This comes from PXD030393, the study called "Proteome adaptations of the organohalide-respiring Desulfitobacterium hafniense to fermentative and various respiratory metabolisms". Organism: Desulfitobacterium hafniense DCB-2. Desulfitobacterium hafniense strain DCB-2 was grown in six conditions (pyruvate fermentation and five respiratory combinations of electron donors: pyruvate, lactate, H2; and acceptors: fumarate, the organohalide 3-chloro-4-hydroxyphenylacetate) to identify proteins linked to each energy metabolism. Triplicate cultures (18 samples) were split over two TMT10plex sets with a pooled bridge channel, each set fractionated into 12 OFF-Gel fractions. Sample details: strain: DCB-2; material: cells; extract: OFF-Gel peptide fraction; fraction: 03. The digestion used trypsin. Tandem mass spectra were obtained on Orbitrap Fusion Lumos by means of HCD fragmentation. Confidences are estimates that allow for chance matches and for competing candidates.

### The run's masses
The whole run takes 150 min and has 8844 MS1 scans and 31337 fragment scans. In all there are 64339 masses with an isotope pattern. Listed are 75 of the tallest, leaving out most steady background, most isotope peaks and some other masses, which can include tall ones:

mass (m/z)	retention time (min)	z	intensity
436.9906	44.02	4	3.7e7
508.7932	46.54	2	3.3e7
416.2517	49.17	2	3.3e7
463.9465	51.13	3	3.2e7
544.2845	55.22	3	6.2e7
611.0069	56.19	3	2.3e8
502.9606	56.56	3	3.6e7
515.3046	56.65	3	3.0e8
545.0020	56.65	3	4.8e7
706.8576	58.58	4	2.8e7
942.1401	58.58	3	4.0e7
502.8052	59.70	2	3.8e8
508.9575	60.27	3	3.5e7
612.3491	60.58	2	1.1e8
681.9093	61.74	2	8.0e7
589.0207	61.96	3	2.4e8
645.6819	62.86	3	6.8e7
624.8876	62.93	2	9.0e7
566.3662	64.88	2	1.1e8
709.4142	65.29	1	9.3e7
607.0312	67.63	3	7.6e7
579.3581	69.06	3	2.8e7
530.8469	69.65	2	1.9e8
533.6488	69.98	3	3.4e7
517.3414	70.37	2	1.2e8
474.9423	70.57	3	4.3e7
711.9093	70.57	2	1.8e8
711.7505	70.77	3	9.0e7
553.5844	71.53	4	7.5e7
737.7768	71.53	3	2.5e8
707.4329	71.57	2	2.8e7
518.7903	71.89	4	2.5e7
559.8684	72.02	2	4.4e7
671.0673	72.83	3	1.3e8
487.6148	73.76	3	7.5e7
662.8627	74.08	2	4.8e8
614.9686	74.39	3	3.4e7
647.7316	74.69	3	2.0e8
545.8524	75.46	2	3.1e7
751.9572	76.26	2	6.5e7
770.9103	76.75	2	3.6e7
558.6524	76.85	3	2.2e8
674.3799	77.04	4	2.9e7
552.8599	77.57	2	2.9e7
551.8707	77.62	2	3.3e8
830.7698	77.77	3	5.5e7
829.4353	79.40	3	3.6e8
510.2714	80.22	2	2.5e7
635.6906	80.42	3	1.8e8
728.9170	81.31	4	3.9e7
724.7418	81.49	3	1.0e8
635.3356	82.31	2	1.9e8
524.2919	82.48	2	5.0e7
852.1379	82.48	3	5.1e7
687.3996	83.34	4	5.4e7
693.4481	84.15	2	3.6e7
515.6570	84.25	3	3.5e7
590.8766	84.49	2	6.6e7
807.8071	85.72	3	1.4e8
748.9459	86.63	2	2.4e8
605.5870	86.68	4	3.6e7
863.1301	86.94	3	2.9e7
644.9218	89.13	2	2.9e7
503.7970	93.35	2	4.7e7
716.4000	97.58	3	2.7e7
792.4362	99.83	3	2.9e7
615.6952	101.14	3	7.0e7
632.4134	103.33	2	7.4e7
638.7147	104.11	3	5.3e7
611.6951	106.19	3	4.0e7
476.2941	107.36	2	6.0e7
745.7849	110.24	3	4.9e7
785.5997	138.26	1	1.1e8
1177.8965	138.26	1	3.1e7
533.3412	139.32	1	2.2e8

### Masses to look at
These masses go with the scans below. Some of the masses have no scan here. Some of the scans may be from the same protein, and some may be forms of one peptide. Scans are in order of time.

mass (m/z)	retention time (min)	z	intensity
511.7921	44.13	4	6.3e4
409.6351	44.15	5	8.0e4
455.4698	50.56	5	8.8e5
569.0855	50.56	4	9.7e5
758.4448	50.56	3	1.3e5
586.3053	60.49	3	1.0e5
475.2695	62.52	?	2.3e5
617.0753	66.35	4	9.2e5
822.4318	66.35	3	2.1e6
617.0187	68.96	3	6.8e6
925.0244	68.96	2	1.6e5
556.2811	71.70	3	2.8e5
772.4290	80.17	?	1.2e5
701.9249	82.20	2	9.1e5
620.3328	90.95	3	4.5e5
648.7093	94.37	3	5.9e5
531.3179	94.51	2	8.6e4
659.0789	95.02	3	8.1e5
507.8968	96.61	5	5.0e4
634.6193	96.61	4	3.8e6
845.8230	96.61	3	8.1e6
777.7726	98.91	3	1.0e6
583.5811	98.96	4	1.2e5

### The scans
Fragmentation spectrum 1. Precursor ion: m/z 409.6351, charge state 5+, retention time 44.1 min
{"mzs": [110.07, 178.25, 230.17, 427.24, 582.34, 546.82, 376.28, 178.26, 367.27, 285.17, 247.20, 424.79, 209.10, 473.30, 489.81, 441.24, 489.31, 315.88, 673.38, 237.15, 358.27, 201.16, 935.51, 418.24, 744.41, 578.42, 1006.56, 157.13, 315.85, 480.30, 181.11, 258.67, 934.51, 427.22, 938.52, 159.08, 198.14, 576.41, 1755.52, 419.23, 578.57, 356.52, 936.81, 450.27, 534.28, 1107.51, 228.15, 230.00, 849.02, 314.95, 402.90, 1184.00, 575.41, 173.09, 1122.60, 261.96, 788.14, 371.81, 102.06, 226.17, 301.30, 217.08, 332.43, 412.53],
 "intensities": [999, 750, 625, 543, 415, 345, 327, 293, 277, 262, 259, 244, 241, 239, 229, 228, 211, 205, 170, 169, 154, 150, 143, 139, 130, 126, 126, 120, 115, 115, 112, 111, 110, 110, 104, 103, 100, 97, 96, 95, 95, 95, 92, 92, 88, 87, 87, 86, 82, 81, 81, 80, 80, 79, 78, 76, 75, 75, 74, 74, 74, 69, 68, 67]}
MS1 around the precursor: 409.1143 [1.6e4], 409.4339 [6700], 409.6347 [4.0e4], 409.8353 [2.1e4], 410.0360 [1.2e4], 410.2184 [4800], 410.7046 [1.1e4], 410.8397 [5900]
Matched peaks: 102.06 is E immonium; 110.07 is H immonium; 228.15 is b2-H2O²⁺; 230.17 is intact tag; 237.15 is b2²⁺; 356.52 is b8³⁺; 358.27 is y1-H2O; 367.27 is y2²⁺; 376.28 is y1; 424.79 is y3²⁺; 441.24 is b6²⁺; 473.30 is b2; 480.30 is y4-H2O²⁺; 489.31 is y4²⁺; 489.81 is y4²⁺ isotope; 534.28 is b8²⁺; 546.82 is y5²⁺; 582.34 is y6²⁺; 673.38 is b4; 744.41 is b5
Best hit: K(tmt)DAEAHADEDK(tmt)K(tmt)
ID confidence: 95%

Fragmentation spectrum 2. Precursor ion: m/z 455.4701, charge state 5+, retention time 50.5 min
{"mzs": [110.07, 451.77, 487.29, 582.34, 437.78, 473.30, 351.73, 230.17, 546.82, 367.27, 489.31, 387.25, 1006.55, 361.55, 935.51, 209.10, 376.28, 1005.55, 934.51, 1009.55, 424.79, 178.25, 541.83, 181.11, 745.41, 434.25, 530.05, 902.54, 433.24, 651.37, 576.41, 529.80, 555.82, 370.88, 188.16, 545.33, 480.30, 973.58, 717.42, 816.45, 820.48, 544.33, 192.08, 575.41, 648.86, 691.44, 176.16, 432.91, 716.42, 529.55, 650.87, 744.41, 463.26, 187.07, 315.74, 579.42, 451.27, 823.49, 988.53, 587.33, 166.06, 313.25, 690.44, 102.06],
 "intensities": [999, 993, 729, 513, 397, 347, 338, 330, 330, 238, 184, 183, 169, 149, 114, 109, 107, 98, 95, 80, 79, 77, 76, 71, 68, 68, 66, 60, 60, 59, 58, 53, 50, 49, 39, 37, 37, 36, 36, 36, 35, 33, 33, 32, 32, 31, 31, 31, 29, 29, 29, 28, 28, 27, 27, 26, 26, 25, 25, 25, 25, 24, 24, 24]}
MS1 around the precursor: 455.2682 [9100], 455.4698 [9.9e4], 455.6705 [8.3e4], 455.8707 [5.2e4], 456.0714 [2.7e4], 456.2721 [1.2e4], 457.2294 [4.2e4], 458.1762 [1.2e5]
Relative to scan 1, the neutral mass is about 229.17 Da heavier. Recurring here: that scan's y1, y2²⁺, y3²⁺, y4²⁺, y5²⁺ and y6²⁺. Moved by the same mass, divided by the ion's charge: that scan's b2²⁺ to 351.73, b4 to 902.54, b5 to 973.58, b6²⁺ to 555.82, b8²⁺ to 648.86.
Matched peaks: 102.06 is E immonium; 110.07 is H immonium; 181.11 is int. AH-CO; 187.07 is int. DA; 209.10 is int. AH; 230.17 is intact tag; 351.73 is b2²⁺; 367.27 is y2²⁺; 370.88 is b6³⁺; 376.28 is y1; 387.25 is b3²⁺; 424.79 is y3²⁺; 432.91 is b8³⁺; 434.25 is y7³⁺; 451.77 is b4²⁺; 473.30 is int. DK(tmt); 480.30 is y4-H2O²⁺; 487.29 is b5²⁺; 489.31 is y4²⁺; 546.82 is y5²⁺; 555.82 is b6²⁺; 582.34 is y6²⁺; 648.86 is b8²⁺; 650.87 is y7²⁺; 902.54 is b4; 973.58 is b5
Best hit: (tmt)-K(tmt)DAEAHADEDK(tmt)K(tmt)
ID confidence: 95%

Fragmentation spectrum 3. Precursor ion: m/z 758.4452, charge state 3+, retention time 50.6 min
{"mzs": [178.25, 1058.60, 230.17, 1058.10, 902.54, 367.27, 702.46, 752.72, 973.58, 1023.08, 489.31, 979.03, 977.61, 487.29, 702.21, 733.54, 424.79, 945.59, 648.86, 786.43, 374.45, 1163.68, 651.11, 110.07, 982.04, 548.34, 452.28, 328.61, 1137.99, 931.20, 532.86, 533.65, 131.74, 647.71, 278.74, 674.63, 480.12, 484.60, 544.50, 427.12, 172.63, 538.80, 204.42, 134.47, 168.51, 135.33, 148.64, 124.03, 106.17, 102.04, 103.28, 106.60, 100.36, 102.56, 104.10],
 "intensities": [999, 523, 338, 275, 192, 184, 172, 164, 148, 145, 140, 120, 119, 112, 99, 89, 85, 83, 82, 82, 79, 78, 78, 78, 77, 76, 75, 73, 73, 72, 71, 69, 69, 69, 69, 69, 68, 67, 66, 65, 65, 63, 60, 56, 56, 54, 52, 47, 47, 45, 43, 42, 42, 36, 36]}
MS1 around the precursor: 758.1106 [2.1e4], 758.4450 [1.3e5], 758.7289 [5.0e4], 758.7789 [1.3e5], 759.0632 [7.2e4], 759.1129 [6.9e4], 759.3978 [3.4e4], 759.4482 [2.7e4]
Same neutral mass as scan 2, in a different charge state and at about the same time. The peaks in common include scan 2's b4, b5, b5²⁺, b8²⁺, y2²⁺, y3²⁺ and y4²⁺.
Matched peaks: 110.07 is H immonium; 230.17 is intact tag; 367.27 is y2²⁺; 424.79 is y3²⁺; 487.29 is b5²⁺; 489.31 is y4²⁺; 648.86 is b8²⁺; 702.46 is b2; 733.54 is y2; 786.43 is y10²⁺; 902.54 is b4; 945.59 is a5; 973.58 is b5; 977.61 is y4; 1163.68 is y6
Best hit: (tmt)-K(tmt)DAEAHADEDK(tmt)K(tmt)
ID confidence: 70%
Alternative assignments: anything else (30%)

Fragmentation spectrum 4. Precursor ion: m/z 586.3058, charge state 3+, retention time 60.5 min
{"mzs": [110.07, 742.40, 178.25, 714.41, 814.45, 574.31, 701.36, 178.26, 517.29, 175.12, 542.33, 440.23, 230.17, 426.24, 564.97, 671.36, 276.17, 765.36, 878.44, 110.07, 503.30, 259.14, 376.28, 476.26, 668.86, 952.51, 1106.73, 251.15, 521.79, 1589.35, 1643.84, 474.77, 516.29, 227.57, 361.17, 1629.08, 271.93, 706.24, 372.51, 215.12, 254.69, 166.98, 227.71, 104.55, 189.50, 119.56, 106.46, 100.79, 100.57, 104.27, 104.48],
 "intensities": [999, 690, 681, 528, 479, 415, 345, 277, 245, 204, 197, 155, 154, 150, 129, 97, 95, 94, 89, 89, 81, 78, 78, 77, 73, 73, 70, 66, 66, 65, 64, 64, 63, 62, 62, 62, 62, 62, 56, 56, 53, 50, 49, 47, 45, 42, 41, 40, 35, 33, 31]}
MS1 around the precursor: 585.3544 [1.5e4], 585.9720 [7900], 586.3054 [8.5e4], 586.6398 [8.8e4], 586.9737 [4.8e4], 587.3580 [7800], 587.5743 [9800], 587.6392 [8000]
Matched peaks: 110.07 is H immonium; 175.12 is y1; 230.17 is intact tag; 251.15 is int. HL; 259.14 is y2-NH3; 276.17 is y2; 440.23 is b7²⁺; 503.30 is y4; 517.29 is b3; 564.97 is precursor-CH4SO³⁺; 574.31 is b4; 671.36 is b5; 701.36 is y6-CH4SO; 714.41 is a6; 742.40 is b6; 765.36 is y6; 814.45 is y7-CH4SO; 878.44 is y7
Best hit: (tmt)-TGEGPAHLDM(ox)NITR
ID confidence: 99%

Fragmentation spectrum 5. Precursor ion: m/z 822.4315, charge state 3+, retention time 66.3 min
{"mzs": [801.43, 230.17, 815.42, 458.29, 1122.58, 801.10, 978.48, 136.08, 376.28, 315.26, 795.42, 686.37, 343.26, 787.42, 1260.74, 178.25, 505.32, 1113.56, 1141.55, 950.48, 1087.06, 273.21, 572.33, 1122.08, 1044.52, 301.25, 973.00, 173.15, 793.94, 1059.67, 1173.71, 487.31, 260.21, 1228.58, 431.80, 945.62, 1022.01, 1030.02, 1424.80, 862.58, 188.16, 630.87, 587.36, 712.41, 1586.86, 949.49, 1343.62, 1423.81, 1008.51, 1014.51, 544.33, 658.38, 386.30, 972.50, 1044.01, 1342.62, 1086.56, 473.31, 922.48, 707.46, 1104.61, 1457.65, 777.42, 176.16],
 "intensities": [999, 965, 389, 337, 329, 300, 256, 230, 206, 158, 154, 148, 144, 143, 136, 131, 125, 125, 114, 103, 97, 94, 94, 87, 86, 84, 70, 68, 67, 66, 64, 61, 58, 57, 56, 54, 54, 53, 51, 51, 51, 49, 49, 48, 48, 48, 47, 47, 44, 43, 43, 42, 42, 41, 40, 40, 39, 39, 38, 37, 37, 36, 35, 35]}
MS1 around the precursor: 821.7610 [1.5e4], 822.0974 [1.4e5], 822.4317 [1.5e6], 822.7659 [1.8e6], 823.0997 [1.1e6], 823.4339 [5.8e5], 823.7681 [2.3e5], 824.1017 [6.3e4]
Matched peaks: 136.08 is Y immonium; 230.17 is intact tag; 315.26 is a1; 343.26 is b1; 376.28 is y1; 431.80 is y3²⁺; 458.29 is b2; 487.31 is y2-H2O; 505.32 is y2; 544.33 is a3; 572.33 is b3; 658.38 is a4; 686.37 is b4; 787.42 is a5; 801.10 is precursor-CH4SO³⁺; 815.42 is b5; 862.58 is y3; 945.62 is y4-CH4SO; 950.48 is a6; 978.48 is b6; 1059.67 is y5-CH4SO; 1141.55 is b7; 1173.71 is y6-CH4SO; 1228.58 is b8; 1260.74 is y7-CH4SO; 1342.62 is b9; 1343.62 is b9 isotope; 1423.81 is y8-CH4SO; 1424.80 is y8-CH4SO isotope; 1586.86 is y9-CH4SO
Best hit: (tmt)-IDNNEYYSNNM(ox)K(tmt)EK(tmt)
ID confidence: 99%

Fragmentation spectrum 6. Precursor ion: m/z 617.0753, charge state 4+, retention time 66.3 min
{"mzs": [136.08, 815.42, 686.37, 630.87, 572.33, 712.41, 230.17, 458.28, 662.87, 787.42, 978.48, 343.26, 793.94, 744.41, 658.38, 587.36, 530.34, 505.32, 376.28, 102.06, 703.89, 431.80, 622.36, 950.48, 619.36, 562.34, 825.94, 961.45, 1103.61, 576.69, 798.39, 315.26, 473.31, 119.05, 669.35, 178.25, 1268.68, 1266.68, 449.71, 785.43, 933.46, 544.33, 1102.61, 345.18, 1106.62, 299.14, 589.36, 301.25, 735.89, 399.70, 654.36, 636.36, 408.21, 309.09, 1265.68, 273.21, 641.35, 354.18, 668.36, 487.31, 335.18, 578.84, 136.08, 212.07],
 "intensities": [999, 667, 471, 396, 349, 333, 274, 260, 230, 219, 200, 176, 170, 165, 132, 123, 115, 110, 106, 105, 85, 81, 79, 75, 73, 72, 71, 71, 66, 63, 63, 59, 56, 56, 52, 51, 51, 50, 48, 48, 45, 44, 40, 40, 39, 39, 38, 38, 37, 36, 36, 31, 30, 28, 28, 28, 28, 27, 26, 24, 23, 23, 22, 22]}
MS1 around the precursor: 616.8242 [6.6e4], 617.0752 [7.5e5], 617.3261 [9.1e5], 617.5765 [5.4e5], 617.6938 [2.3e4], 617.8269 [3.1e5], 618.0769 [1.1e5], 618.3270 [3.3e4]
Same neutral mass as scan 5, in a different charge state and at about the same time. The peaks in common include scan 5's b2, b3, b4, b5, b6, y1, y2 and y3²⁺.
Matched peaks: 102.06 is E immonium; 136.08 is Y immonium; 230.17 is intact tag; 315.26 is a1; 343.26 is b1; 376.28 is y1; 431.80 is y3²⁺; 458.28 is b2; 487.31 is y2-H2O; 505.32 is y2; 530.34 is y5-CH4SO²⁺; 544.33 is a3; 562.34 is y5²⁺; 572.33 is b3; 587.36 is y6-CH4SO²⁺; 619.36 is y6²⁺; 630.87 is y7-CH4SO²⁺; 654.36 is y7-NH3²⁺; 658.38 is a4; 662.87 is y7²⁺; 668.36 is b4-H2O; 669.35 is b4-NH3; 686.37 is b4; 712.41 is y8-CH4SO²⁺; 735.89 is y8-NH3²⁺; 744.41 is y8²⁺; 787.42 is a5; 793.94 is y9-CH4SO²⁺; 798.39 is b5-NH3; 815.42 is b5; 825.94 is y9²⁺; 950.48 is a6; 961.45 is b6-NH3; 978.48 is b6
Best hit: (tmt)-IDNNEYYSNNM(ox)K(tmt)EK(tmt)
ID confidence: 99%

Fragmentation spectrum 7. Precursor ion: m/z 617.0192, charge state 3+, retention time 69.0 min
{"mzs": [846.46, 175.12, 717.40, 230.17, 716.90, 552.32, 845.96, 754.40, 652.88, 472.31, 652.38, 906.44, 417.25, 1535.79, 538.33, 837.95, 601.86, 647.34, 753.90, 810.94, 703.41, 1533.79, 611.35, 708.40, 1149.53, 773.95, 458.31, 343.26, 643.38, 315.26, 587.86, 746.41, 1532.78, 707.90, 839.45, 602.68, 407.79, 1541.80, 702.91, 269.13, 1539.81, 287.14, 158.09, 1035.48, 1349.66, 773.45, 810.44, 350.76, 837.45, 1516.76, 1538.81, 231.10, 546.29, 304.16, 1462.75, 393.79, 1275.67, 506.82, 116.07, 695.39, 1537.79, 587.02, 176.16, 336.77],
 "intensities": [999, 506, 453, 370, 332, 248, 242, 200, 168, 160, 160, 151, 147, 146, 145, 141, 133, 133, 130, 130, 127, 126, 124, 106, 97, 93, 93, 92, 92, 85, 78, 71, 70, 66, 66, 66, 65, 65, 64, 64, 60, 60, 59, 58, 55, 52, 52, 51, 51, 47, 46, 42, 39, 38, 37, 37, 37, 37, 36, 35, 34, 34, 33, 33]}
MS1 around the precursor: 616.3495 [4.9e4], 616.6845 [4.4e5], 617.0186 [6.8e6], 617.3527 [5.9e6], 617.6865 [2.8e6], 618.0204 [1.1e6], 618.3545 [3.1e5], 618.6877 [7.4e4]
Matched peaks: 158.09 is y1-NH3; 175.12 is y1; 230.17 is intact tag; 231.10 is int. TE; 287.14 is y2-NH3; 304.16 is y2; 315.26 is a1; 343.26 is b1; 350.76 is b2²⁺; 407.79 is b3²⁺; 417.25 is y3; 472.31 is b4²⁺; 546.29 is y4; 552.32 is b5²⁺; 601.86 is b6²⁺; 611.35 is precursor-NH3³⁺; 643.38 is b7-H2O²⁺; 647.34 is y5; 652.38 is b7²⁺; 652.88 is b7²⁺ isotope; 707.90 is b8-H2O²⁺; 708.40 is b8-H2O²⁺ isotope; 716.90 is b8²⁺; 717.40 is b8²⁺ isotope; 746.41 is y6; 753.90 is y10²⁺; 754.40 is y10²⁺ isotope; 773.45 is b9²⁺; 773.95 is b9²⁺ isotope; 906.44 is y7; 1035.48 is y8; 1149.53 is y9
Best hit: (tmt)-IK(tmt)NEC(cam)VTEIER
ID confidence: 99%

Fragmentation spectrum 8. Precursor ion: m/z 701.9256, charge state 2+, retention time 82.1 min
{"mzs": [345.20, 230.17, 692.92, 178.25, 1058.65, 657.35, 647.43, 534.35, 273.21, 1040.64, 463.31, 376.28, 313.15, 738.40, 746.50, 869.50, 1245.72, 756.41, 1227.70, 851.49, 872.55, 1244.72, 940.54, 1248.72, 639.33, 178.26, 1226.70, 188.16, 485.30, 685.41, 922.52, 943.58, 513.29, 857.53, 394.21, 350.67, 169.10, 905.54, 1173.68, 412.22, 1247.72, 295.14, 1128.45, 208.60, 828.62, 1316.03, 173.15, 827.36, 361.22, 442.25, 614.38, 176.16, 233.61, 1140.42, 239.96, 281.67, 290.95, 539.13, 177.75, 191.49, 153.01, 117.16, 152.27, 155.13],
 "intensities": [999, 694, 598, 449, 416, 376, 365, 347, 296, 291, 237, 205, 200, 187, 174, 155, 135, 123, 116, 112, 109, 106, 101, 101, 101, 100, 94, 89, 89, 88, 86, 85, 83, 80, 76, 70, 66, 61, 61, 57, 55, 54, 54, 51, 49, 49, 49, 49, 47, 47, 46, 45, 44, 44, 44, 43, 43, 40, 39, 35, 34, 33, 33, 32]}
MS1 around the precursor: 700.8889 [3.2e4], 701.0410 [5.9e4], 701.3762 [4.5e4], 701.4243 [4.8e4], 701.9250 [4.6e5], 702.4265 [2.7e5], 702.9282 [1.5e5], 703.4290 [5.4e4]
Matched peaks: no ion series assigned
Best hit: none found

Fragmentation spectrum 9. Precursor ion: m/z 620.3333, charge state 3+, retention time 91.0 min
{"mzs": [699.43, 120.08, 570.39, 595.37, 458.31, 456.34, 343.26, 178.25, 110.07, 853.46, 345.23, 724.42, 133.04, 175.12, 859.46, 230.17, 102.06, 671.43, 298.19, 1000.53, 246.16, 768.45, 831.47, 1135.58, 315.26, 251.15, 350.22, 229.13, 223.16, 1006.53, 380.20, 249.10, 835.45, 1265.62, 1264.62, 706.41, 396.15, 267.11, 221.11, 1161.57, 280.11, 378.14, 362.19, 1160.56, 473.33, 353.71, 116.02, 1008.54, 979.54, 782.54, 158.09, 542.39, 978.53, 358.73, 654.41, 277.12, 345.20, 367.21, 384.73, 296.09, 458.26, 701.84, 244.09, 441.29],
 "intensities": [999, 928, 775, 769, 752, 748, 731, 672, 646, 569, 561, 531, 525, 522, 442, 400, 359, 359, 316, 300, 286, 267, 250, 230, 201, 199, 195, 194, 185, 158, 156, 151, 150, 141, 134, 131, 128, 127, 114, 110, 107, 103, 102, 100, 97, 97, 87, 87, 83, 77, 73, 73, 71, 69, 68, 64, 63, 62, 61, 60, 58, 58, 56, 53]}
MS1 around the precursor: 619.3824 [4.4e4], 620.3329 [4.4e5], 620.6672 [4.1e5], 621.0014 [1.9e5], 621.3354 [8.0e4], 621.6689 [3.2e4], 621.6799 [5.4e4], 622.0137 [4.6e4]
Matched peaks: 102.06 is E immonium; 110.07 is H immonium; 120.08 is F immonium; 133.04 is C(cam) immonium; 158.09 is y1-NH3; 175.12 is y1; 223.16 is int. HL-CO; 229.13 is y2-NH3; 230.17 is intact tag; 244.09 is int. NE; 246.16 is y2; 249.10 is int. EH-H2O; 251.15 is int. HL; 267.11 is int. EH; 277.12 is int. FE; 298.19 is y5²⁺; 315.26 is a1; 343.26 is b1; 345.23 is y3; 350.22 is int. HLV; 353.71 is y6-H2O²⁺; 362.19 is int. EHL-H2O; 378.14 is int. EEH-H2O; 380.20 is int. EHL; 396.15 is int. EEH; 441.29 is y4-NH3; 456.34 is b2; 458.31 is y4; 542.39 is a3; 570.39 is b3; 595.37 is y5; 671.43 is a4; 699.43 is b4; 706.41 is y6-H2O; 724.42 is y6; 831.47 is a5; 835.45 is y7-H2O; 853.46 is y7; 859.46 is b5; 978.53 is a6; 979.54 is a6 isotope; 1000.53 is y8; 1006.53 is b6; 1135.58 is b7; 1160.56 is y9; 1161.57 is y9 isotope; 1264.62 is b8; 1265.62 is b8 isotope
Best hit: (tmt)-LLNEC(cam)FEEHLVAR
ID confidence: 99%

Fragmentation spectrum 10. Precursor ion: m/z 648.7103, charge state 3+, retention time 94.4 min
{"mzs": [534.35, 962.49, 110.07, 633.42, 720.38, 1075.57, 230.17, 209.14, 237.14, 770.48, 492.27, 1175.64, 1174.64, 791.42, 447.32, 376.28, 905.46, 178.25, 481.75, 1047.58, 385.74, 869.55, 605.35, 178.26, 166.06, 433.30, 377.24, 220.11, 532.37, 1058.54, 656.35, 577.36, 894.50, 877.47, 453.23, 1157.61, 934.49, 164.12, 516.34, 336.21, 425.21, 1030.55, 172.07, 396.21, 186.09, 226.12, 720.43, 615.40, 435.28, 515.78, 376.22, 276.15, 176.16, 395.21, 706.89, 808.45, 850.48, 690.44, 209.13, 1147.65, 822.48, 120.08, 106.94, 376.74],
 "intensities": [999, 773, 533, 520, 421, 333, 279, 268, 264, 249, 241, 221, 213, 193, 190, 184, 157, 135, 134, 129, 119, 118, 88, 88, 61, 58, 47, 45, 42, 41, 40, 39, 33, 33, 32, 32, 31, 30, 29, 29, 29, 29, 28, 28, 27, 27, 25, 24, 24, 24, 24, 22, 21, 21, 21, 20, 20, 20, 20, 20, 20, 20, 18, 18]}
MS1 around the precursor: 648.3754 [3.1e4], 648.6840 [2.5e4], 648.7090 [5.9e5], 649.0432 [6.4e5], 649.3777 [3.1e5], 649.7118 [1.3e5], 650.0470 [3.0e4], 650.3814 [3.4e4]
Matched peaks: 110.07 is H immonium; 120.08 is F immonium; 172.07 is int. NG; 186.09 is int. AN; 209.14 is int. VH-CO; 230.17 is intact tag; 237.14 is int. VH; 336.21 is int. VHV; 376.28 is y1; 376.74 is y5-H2O²⁺; 377.24 is b1; 385.74 is y5²⁺; 395.21 is int. HVSA; 435.28 is y6²⁺; 447.32 is y2; 492.27 is b2; 516.34 is y3-H2O; 534.35 is y3; 605.35 is b3; 615.40 is y4-H2O; 633.42 is y4; 656.35 is b10²⁺; 720.38 is b4; 770.48 is y5; 791.42 is b5; 869.55 is y6; 877.47 is a6; 905.46 is b6; 934.49 is a7; 962.49 is b7; 1047.58 is a8; 1058.54 is b8-NH3; 1075.57 is b8; 1157.61 is b9-NH3; 1174.64 is b9; 1175.64 is b9 isotope
Best hit: (tmt)-FDIDANGIVHVSAK(tmt)
ID confidence: 99%

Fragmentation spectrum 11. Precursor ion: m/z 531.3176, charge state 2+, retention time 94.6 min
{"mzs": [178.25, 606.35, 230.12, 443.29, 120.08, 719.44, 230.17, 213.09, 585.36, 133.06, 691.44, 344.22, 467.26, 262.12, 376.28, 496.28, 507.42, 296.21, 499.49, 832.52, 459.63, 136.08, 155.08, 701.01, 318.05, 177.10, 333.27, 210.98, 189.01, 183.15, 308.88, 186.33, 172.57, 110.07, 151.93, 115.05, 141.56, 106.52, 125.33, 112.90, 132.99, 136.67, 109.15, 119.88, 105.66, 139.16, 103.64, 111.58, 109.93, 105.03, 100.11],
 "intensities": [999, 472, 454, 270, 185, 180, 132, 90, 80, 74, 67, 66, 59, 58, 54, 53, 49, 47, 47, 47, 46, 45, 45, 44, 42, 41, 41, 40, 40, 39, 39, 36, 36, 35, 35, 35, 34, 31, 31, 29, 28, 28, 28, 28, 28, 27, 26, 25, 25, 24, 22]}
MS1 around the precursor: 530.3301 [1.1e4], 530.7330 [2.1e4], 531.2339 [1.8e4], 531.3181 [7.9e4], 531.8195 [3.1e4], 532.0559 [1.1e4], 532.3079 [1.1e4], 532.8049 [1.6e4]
Matched peaks: 115.05 is y1-H2O; 133.06 is y1; 136.08 is Y immonium; 213.09 is y2-NH3; 230.12 is y2; 230.17 is intact tag; 344.22 is b1; 443.29 is b2; 606.35 is b3; 691.44 is a4; 719.44 is b4; 832.52 is b5
Best hit: (tmt)-NVYILPN
ID confidence: 98%

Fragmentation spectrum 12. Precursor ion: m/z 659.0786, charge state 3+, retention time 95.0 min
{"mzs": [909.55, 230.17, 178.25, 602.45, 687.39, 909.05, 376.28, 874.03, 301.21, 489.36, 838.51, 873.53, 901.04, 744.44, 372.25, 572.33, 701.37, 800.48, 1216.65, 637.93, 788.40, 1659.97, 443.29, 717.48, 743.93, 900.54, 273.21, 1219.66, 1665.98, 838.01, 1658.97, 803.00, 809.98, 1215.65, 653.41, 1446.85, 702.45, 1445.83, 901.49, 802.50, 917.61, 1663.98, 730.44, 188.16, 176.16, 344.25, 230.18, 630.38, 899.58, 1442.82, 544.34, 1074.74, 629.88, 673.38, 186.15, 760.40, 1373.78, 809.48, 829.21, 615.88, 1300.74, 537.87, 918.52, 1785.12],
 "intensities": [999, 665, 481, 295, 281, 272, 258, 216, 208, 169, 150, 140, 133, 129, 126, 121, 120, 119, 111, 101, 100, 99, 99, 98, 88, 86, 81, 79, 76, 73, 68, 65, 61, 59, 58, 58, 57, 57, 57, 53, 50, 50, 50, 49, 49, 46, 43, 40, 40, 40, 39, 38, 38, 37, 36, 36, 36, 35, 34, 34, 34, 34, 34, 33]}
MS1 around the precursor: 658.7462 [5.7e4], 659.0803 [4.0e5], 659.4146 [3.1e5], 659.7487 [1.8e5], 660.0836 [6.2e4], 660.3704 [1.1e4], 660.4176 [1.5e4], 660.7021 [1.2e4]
Matched peaks: 230.17 is intact tag; 273.21 is a1; 301.21 is b1; 344.25 is a2; 372.25 is b2; 376.28 is y1; 443.29 is b3; 489.36 is y2; 537.87 is y5²⁺; 544.34 is a4; 572.33 is b4; 602.45 is y3; 629.88 is b8²⁺; 630.38 is b8²⁺ isotope; 637.93 is y7²⁺; 653.41 is precursor-NH3³⁺; 673.38 is a5; 687.39 is b9²⁺; 701.37 is b5; 702.45 is y8²⁺; 717.48 is y4; 743.93 is b10²⁺; 744.44 is b10²⁺ isotope; 788.40 is b6; 800.48 is b11²⁺; 802.50 is y10²⁺; 803.00 is y10²⁺ isotope; 838.01 is y11²⁺; 901.49 is b7; 1074.74 is y5; 1373.78 is b9
Best hit: (tmt)-AAAEESLK(tmt)DILK(tmt)
ID confidence: 99%

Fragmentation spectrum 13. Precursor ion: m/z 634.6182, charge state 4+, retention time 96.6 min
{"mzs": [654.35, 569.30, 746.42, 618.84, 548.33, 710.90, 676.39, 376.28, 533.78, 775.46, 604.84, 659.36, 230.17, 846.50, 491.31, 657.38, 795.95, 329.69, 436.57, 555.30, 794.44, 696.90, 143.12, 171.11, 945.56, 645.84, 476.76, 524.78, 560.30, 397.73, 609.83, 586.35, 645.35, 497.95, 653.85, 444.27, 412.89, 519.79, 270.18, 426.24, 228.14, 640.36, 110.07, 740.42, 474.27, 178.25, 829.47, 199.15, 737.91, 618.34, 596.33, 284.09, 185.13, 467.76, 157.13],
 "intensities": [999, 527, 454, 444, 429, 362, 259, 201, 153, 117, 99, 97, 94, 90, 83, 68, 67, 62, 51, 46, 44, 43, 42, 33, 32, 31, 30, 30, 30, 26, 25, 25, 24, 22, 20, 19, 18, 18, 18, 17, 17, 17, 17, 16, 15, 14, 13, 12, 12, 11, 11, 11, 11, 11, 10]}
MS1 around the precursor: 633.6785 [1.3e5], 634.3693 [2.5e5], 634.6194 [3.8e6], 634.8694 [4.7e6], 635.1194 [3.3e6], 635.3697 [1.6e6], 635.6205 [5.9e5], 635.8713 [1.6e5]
Matched peaks: 110.07 is H immonium; 143.12 is int. AV-CO; 157.13 is int. AI-CO; 171.11 is int. AV; 185.13 is int. AI; 199.15 is int. VV; 228.14 is int. VQ; 230.17 is intact tag; 270.18 is int. AVV; 329.69 is y4-H2O²⁺; 376.28 is y1; 397.73 is b6²⁺; 426.24 is b7²⁺; 444.27 is b2; 467.76 is b8-H2O²⁺; 476.76 is b8²⁺; 491.31 is y2; 524.78 is b9-H2O²⁺; 533.78 is b9²⁺; 548.33 is y3; 560.30 is b10-H2O²⁺; 569.30 is b10²⁺; 586.35 is b4; 609.83 is b11-H2O²⁺; 618.84 is b11²⁺; 645.35 is b12-H2O²⁺; 645.84 is b12-NH3²⁺; 654.35 is b12²⁺; 657.38 is b5; 659.36 is y4-NH3; 676.39 is y4; 710.90 is b13²⁺; 737.91 is b14-NH3²⁺; 746.42 is b14²⁺; 775.46 is y5; 794.44 is b6; 795.95 is b15²⁺; 829.47 is y6-NH3; 846.50 is y6; 945.56 is y7
Best hit: (tmt)-VDAAAHGTNAVAIAVVAVQGDK(tmt)
ID confidence: 99%

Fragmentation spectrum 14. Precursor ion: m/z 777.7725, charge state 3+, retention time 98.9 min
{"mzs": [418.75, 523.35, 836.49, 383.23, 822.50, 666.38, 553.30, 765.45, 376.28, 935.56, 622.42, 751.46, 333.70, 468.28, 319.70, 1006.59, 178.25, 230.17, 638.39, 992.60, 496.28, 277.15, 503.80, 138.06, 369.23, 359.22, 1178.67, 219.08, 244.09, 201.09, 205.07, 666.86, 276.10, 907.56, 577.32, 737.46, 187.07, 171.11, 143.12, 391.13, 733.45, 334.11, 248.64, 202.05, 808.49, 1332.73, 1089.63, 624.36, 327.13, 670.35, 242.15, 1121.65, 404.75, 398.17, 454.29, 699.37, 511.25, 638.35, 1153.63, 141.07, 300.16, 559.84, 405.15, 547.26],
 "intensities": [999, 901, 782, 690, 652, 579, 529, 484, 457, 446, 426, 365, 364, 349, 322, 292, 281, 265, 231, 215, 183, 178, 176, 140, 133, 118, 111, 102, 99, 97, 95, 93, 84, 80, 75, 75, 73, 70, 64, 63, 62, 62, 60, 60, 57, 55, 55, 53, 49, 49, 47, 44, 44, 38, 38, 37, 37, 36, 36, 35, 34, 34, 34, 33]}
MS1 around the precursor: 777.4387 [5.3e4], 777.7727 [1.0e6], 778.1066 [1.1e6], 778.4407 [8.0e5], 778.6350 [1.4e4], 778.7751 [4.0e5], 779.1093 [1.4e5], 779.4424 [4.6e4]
Matched peaks: 143.12 is int. GI-CO; 171.11 is int. GI; 187.07 is int. GE; 201.09 is int. AE; 205.07 is int. M(ox)G; 219.08 is int. AM(ox); 230.17 is intact tag; 242.15 is int. AVA; 244.09 is int. GEG; 248.64 is b2²⁺; 276.10 is int. AM(ox)G; 277.15 is b3²⁺; 300.16 is int. EGI; 333.70 is b4²⁺; 334.11 is int. M(ox)GE; 359.22 is b1; 376.28 is y1; 383.23 is b5²⁺; 391.13 is int. M(ox)GEG; 405.15 is int. AM(ox)GE; 418.75 is b6²⁺; 468.28 is b7²⁺; 496.28 is b2; 503.80 is b8²⁺; 523.35 is y2; 553.30 is b3; 577.32 is b9²⁺; 622.42 is y3; 638.39 is a4; 666.38 is b4; 670.35 is b11²⁺; 733.45 is y4-H2O; 737.46 is a5; 751.46 is y4; 765.45 is b5; 808.49 is a6; 822.50 is y5; 836.49 is b6; 907.56 is a7; 935.56 is b7; 992.60 is y7; 1006.59 is b8; 1089.63 is b9-CH4SO; 1121.65 is y8; 1153.63 is b9; 1178.67 is y9
Best hit: (tmt)-EHGIVAVAM(ox)GEGIAEVFK(tmt)
ID confidence: 99%

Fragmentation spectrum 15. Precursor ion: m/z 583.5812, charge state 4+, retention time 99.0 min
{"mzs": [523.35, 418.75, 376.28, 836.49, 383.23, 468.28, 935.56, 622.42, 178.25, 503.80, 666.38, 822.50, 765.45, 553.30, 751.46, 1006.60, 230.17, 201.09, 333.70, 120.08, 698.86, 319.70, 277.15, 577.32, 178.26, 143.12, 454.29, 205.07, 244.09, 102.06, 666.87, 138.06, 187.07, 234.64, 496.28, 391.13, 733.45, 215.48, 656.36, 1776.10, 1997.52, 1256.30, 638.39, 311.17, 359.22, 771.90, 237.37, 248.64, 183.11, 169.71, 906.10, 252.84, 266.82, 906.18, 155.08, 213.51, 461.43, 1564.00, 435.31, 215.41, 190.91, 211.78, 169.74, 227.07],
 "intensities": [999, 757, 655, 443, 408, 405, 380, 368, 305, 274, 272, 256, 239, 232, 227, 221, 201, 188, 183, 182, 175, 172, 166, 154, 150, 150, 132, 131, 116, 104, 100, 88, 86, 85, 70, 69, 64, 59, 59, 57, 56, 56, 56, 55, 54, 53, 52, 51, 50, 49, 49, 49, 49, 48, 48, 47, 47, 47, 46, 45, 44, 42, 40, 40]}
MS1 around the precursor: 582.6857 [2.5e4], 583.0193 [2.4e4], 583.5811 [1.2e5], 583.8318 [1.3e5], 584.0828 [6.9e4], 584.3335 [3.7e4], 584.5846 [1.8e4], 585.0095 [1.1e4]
The same neutral mass as scan 14, in a different charge state and at about the same time. Recurring here: scan 14's b8, b8²⁺, b9²⁺, y1, y2, y3, y4 and y5.
Matched peaks: 102.06 is E immonium; 120.08 is F immonium; 187.07 is int. GE; 201.09 is int. AE; 205.07 is int. M(ox)G; 230.17 is intact tag; 244.09 is int. GEG; 248.64 is b2²⁺; 277.15 is b3²⁺; 333.70 is b4²⁺; 359.22 is b1; 376.28 is y1; 383.23 is b5²⁺; 391.13 is int. M(ox)GEG; 418.75 is b6²⁺; 468.28 is b7²⁺; 496.28 is b2; 503.80 is b8²⁺; 523.35 is y2; 553.30 is b3; 577.32 is b9²⁺; 622.42 is y3; 638.39 is a4; 666.38 is b4; 698.86 is b12²⁺; 733.45 is y4-H2O; 751.46 is y4; 765.45 is b5; 822.50 is y5; 836.49 is b6; 935.56 is b7; 1006.60 is b8
Best hit: (tmt)-EHGIVAVAM(ox)GEGIAEVFK(tmt)
ID confidence: 99%

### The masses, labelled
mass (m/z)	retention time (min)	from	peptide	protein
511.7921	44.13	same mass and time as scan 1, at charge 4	K(tmt)DAEAHADEDK(tmt)K(tmt)	dnaK
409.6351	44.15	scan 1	K(tmt)DAEAHADEDK(tmt)K(tmt)	dnaK
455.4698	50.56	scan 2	(tmt)-K(tmt)DAEAHADEDK(tmt)K(tmt)	dnaK
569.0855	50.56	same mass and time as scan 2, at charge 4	(tmt)-K(tmt)DAEAHADEDK(tmt)K(tmt)	dnaK
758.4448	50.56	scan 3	(tmt)-K(tmt)DAEAHADEDK(tmt)K(tmt) (uncertain)	dnaK, if the peptide is right
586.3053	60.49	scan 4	(tmt)-TGEGPAHLDM(ox)NITR	dnaK
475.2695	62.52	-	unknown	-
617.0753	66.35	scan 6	(tmt)-IDNNEYYSNNM(ox)K(tmt)EK(tmt)	Uncharacterized protein (B8FRH6)
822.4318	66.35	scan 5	(tmt)-IDNNEYYSNNM(ox)K(tmt)EK(tmt)	Uncharacterized protein (B8FRH6)
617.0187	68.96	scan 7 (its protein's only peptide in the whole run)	(tmt)-IK(tmt)NEC(cam)VTEIER	Molybdopterin converting factor, subunit 2 (B8FYF7) (rests on one peptide)
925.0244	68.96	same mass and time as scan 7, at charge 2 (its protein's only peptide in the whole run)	(tmt)-IK(tmt)NEC(cam)VTEIER	Molybdopterin converting factor, subunit 2 (B8FYF7) (rests on one peptide)
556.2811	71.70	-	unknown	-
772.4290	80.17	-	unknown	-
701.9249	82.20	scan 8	unknown	-
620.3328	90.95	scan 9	(tmt)-LLNEC(cam)FEEHLVAR	Diguanylate cyclase and metal dependent phosphohydrolase (B8FWR8)
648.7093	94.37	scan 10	(tmt)-FDIDANGIVHVSAK(tmt)	dnaK
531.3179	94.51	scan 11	(tmt)-NVYILPN	Dak phosphatase (B8FS65)
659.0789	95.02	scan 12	(tmt)-AAAEESLK(tmt)DILK(tmt)	Diguanylate cyclase and metal dependent phosphohydrolase (B8FWR8)
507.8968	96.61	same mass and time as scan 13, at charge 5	(tmt)-VDAAAHGTNAVAIAVVAVQGDK(tmt)	Uncharacterized protein (B8FRH6)
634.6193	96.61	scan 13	(tmt)-VDAAAHGTNAVAIAVVAVQGDK(tmt)	Uncharacterized protein (B8FRH6)
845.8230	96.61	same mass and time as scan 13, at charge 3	(tmt)-VDAAAHGTNAVAIAVVAVQGDK(tmt)	Uncharacterized protein (B8FRH6)
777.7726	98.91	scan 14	(tmt)-EHGIVAVAM(ox)GEGIAEVFK(tmt)	Dak phosphatase (B8FS65)
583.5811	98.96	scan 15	(tmt)-EHGIVAVAM(ox)GEGIAEVFK(tmt)	Dak phosphatase (B8FS65)

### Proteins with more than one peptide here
- Scans 1, 2, 4 and 10: 3 peptides of Chaperone protein DnaK (dnaK, B8FUN4). These scans cover residues 260-273, 447-460 and 488-499 of its 614 residues. Scan 3 may belong here too.
- Scans 5, 6 and 13: 2 peptides of Uncharacterized protein (Dhaf_3720, B8FRH6). These scans cover residues 41-62 and 104-117 of its 183 residues.
- Scans 9 and 12: 2 peptides of Diguanylate cyclase and metal dependent phosphohydrolase (Dhaf_4565, B8FWR8). These scans cover residues 230-241 and 562-574 of its 833 residues.
- Scans 11, 14 and 15: 2 peptides of Dak phosphatase (Dhaf_3837, B8FS65). These scans cover residues 343-360 and 392-398 of its 560 residues.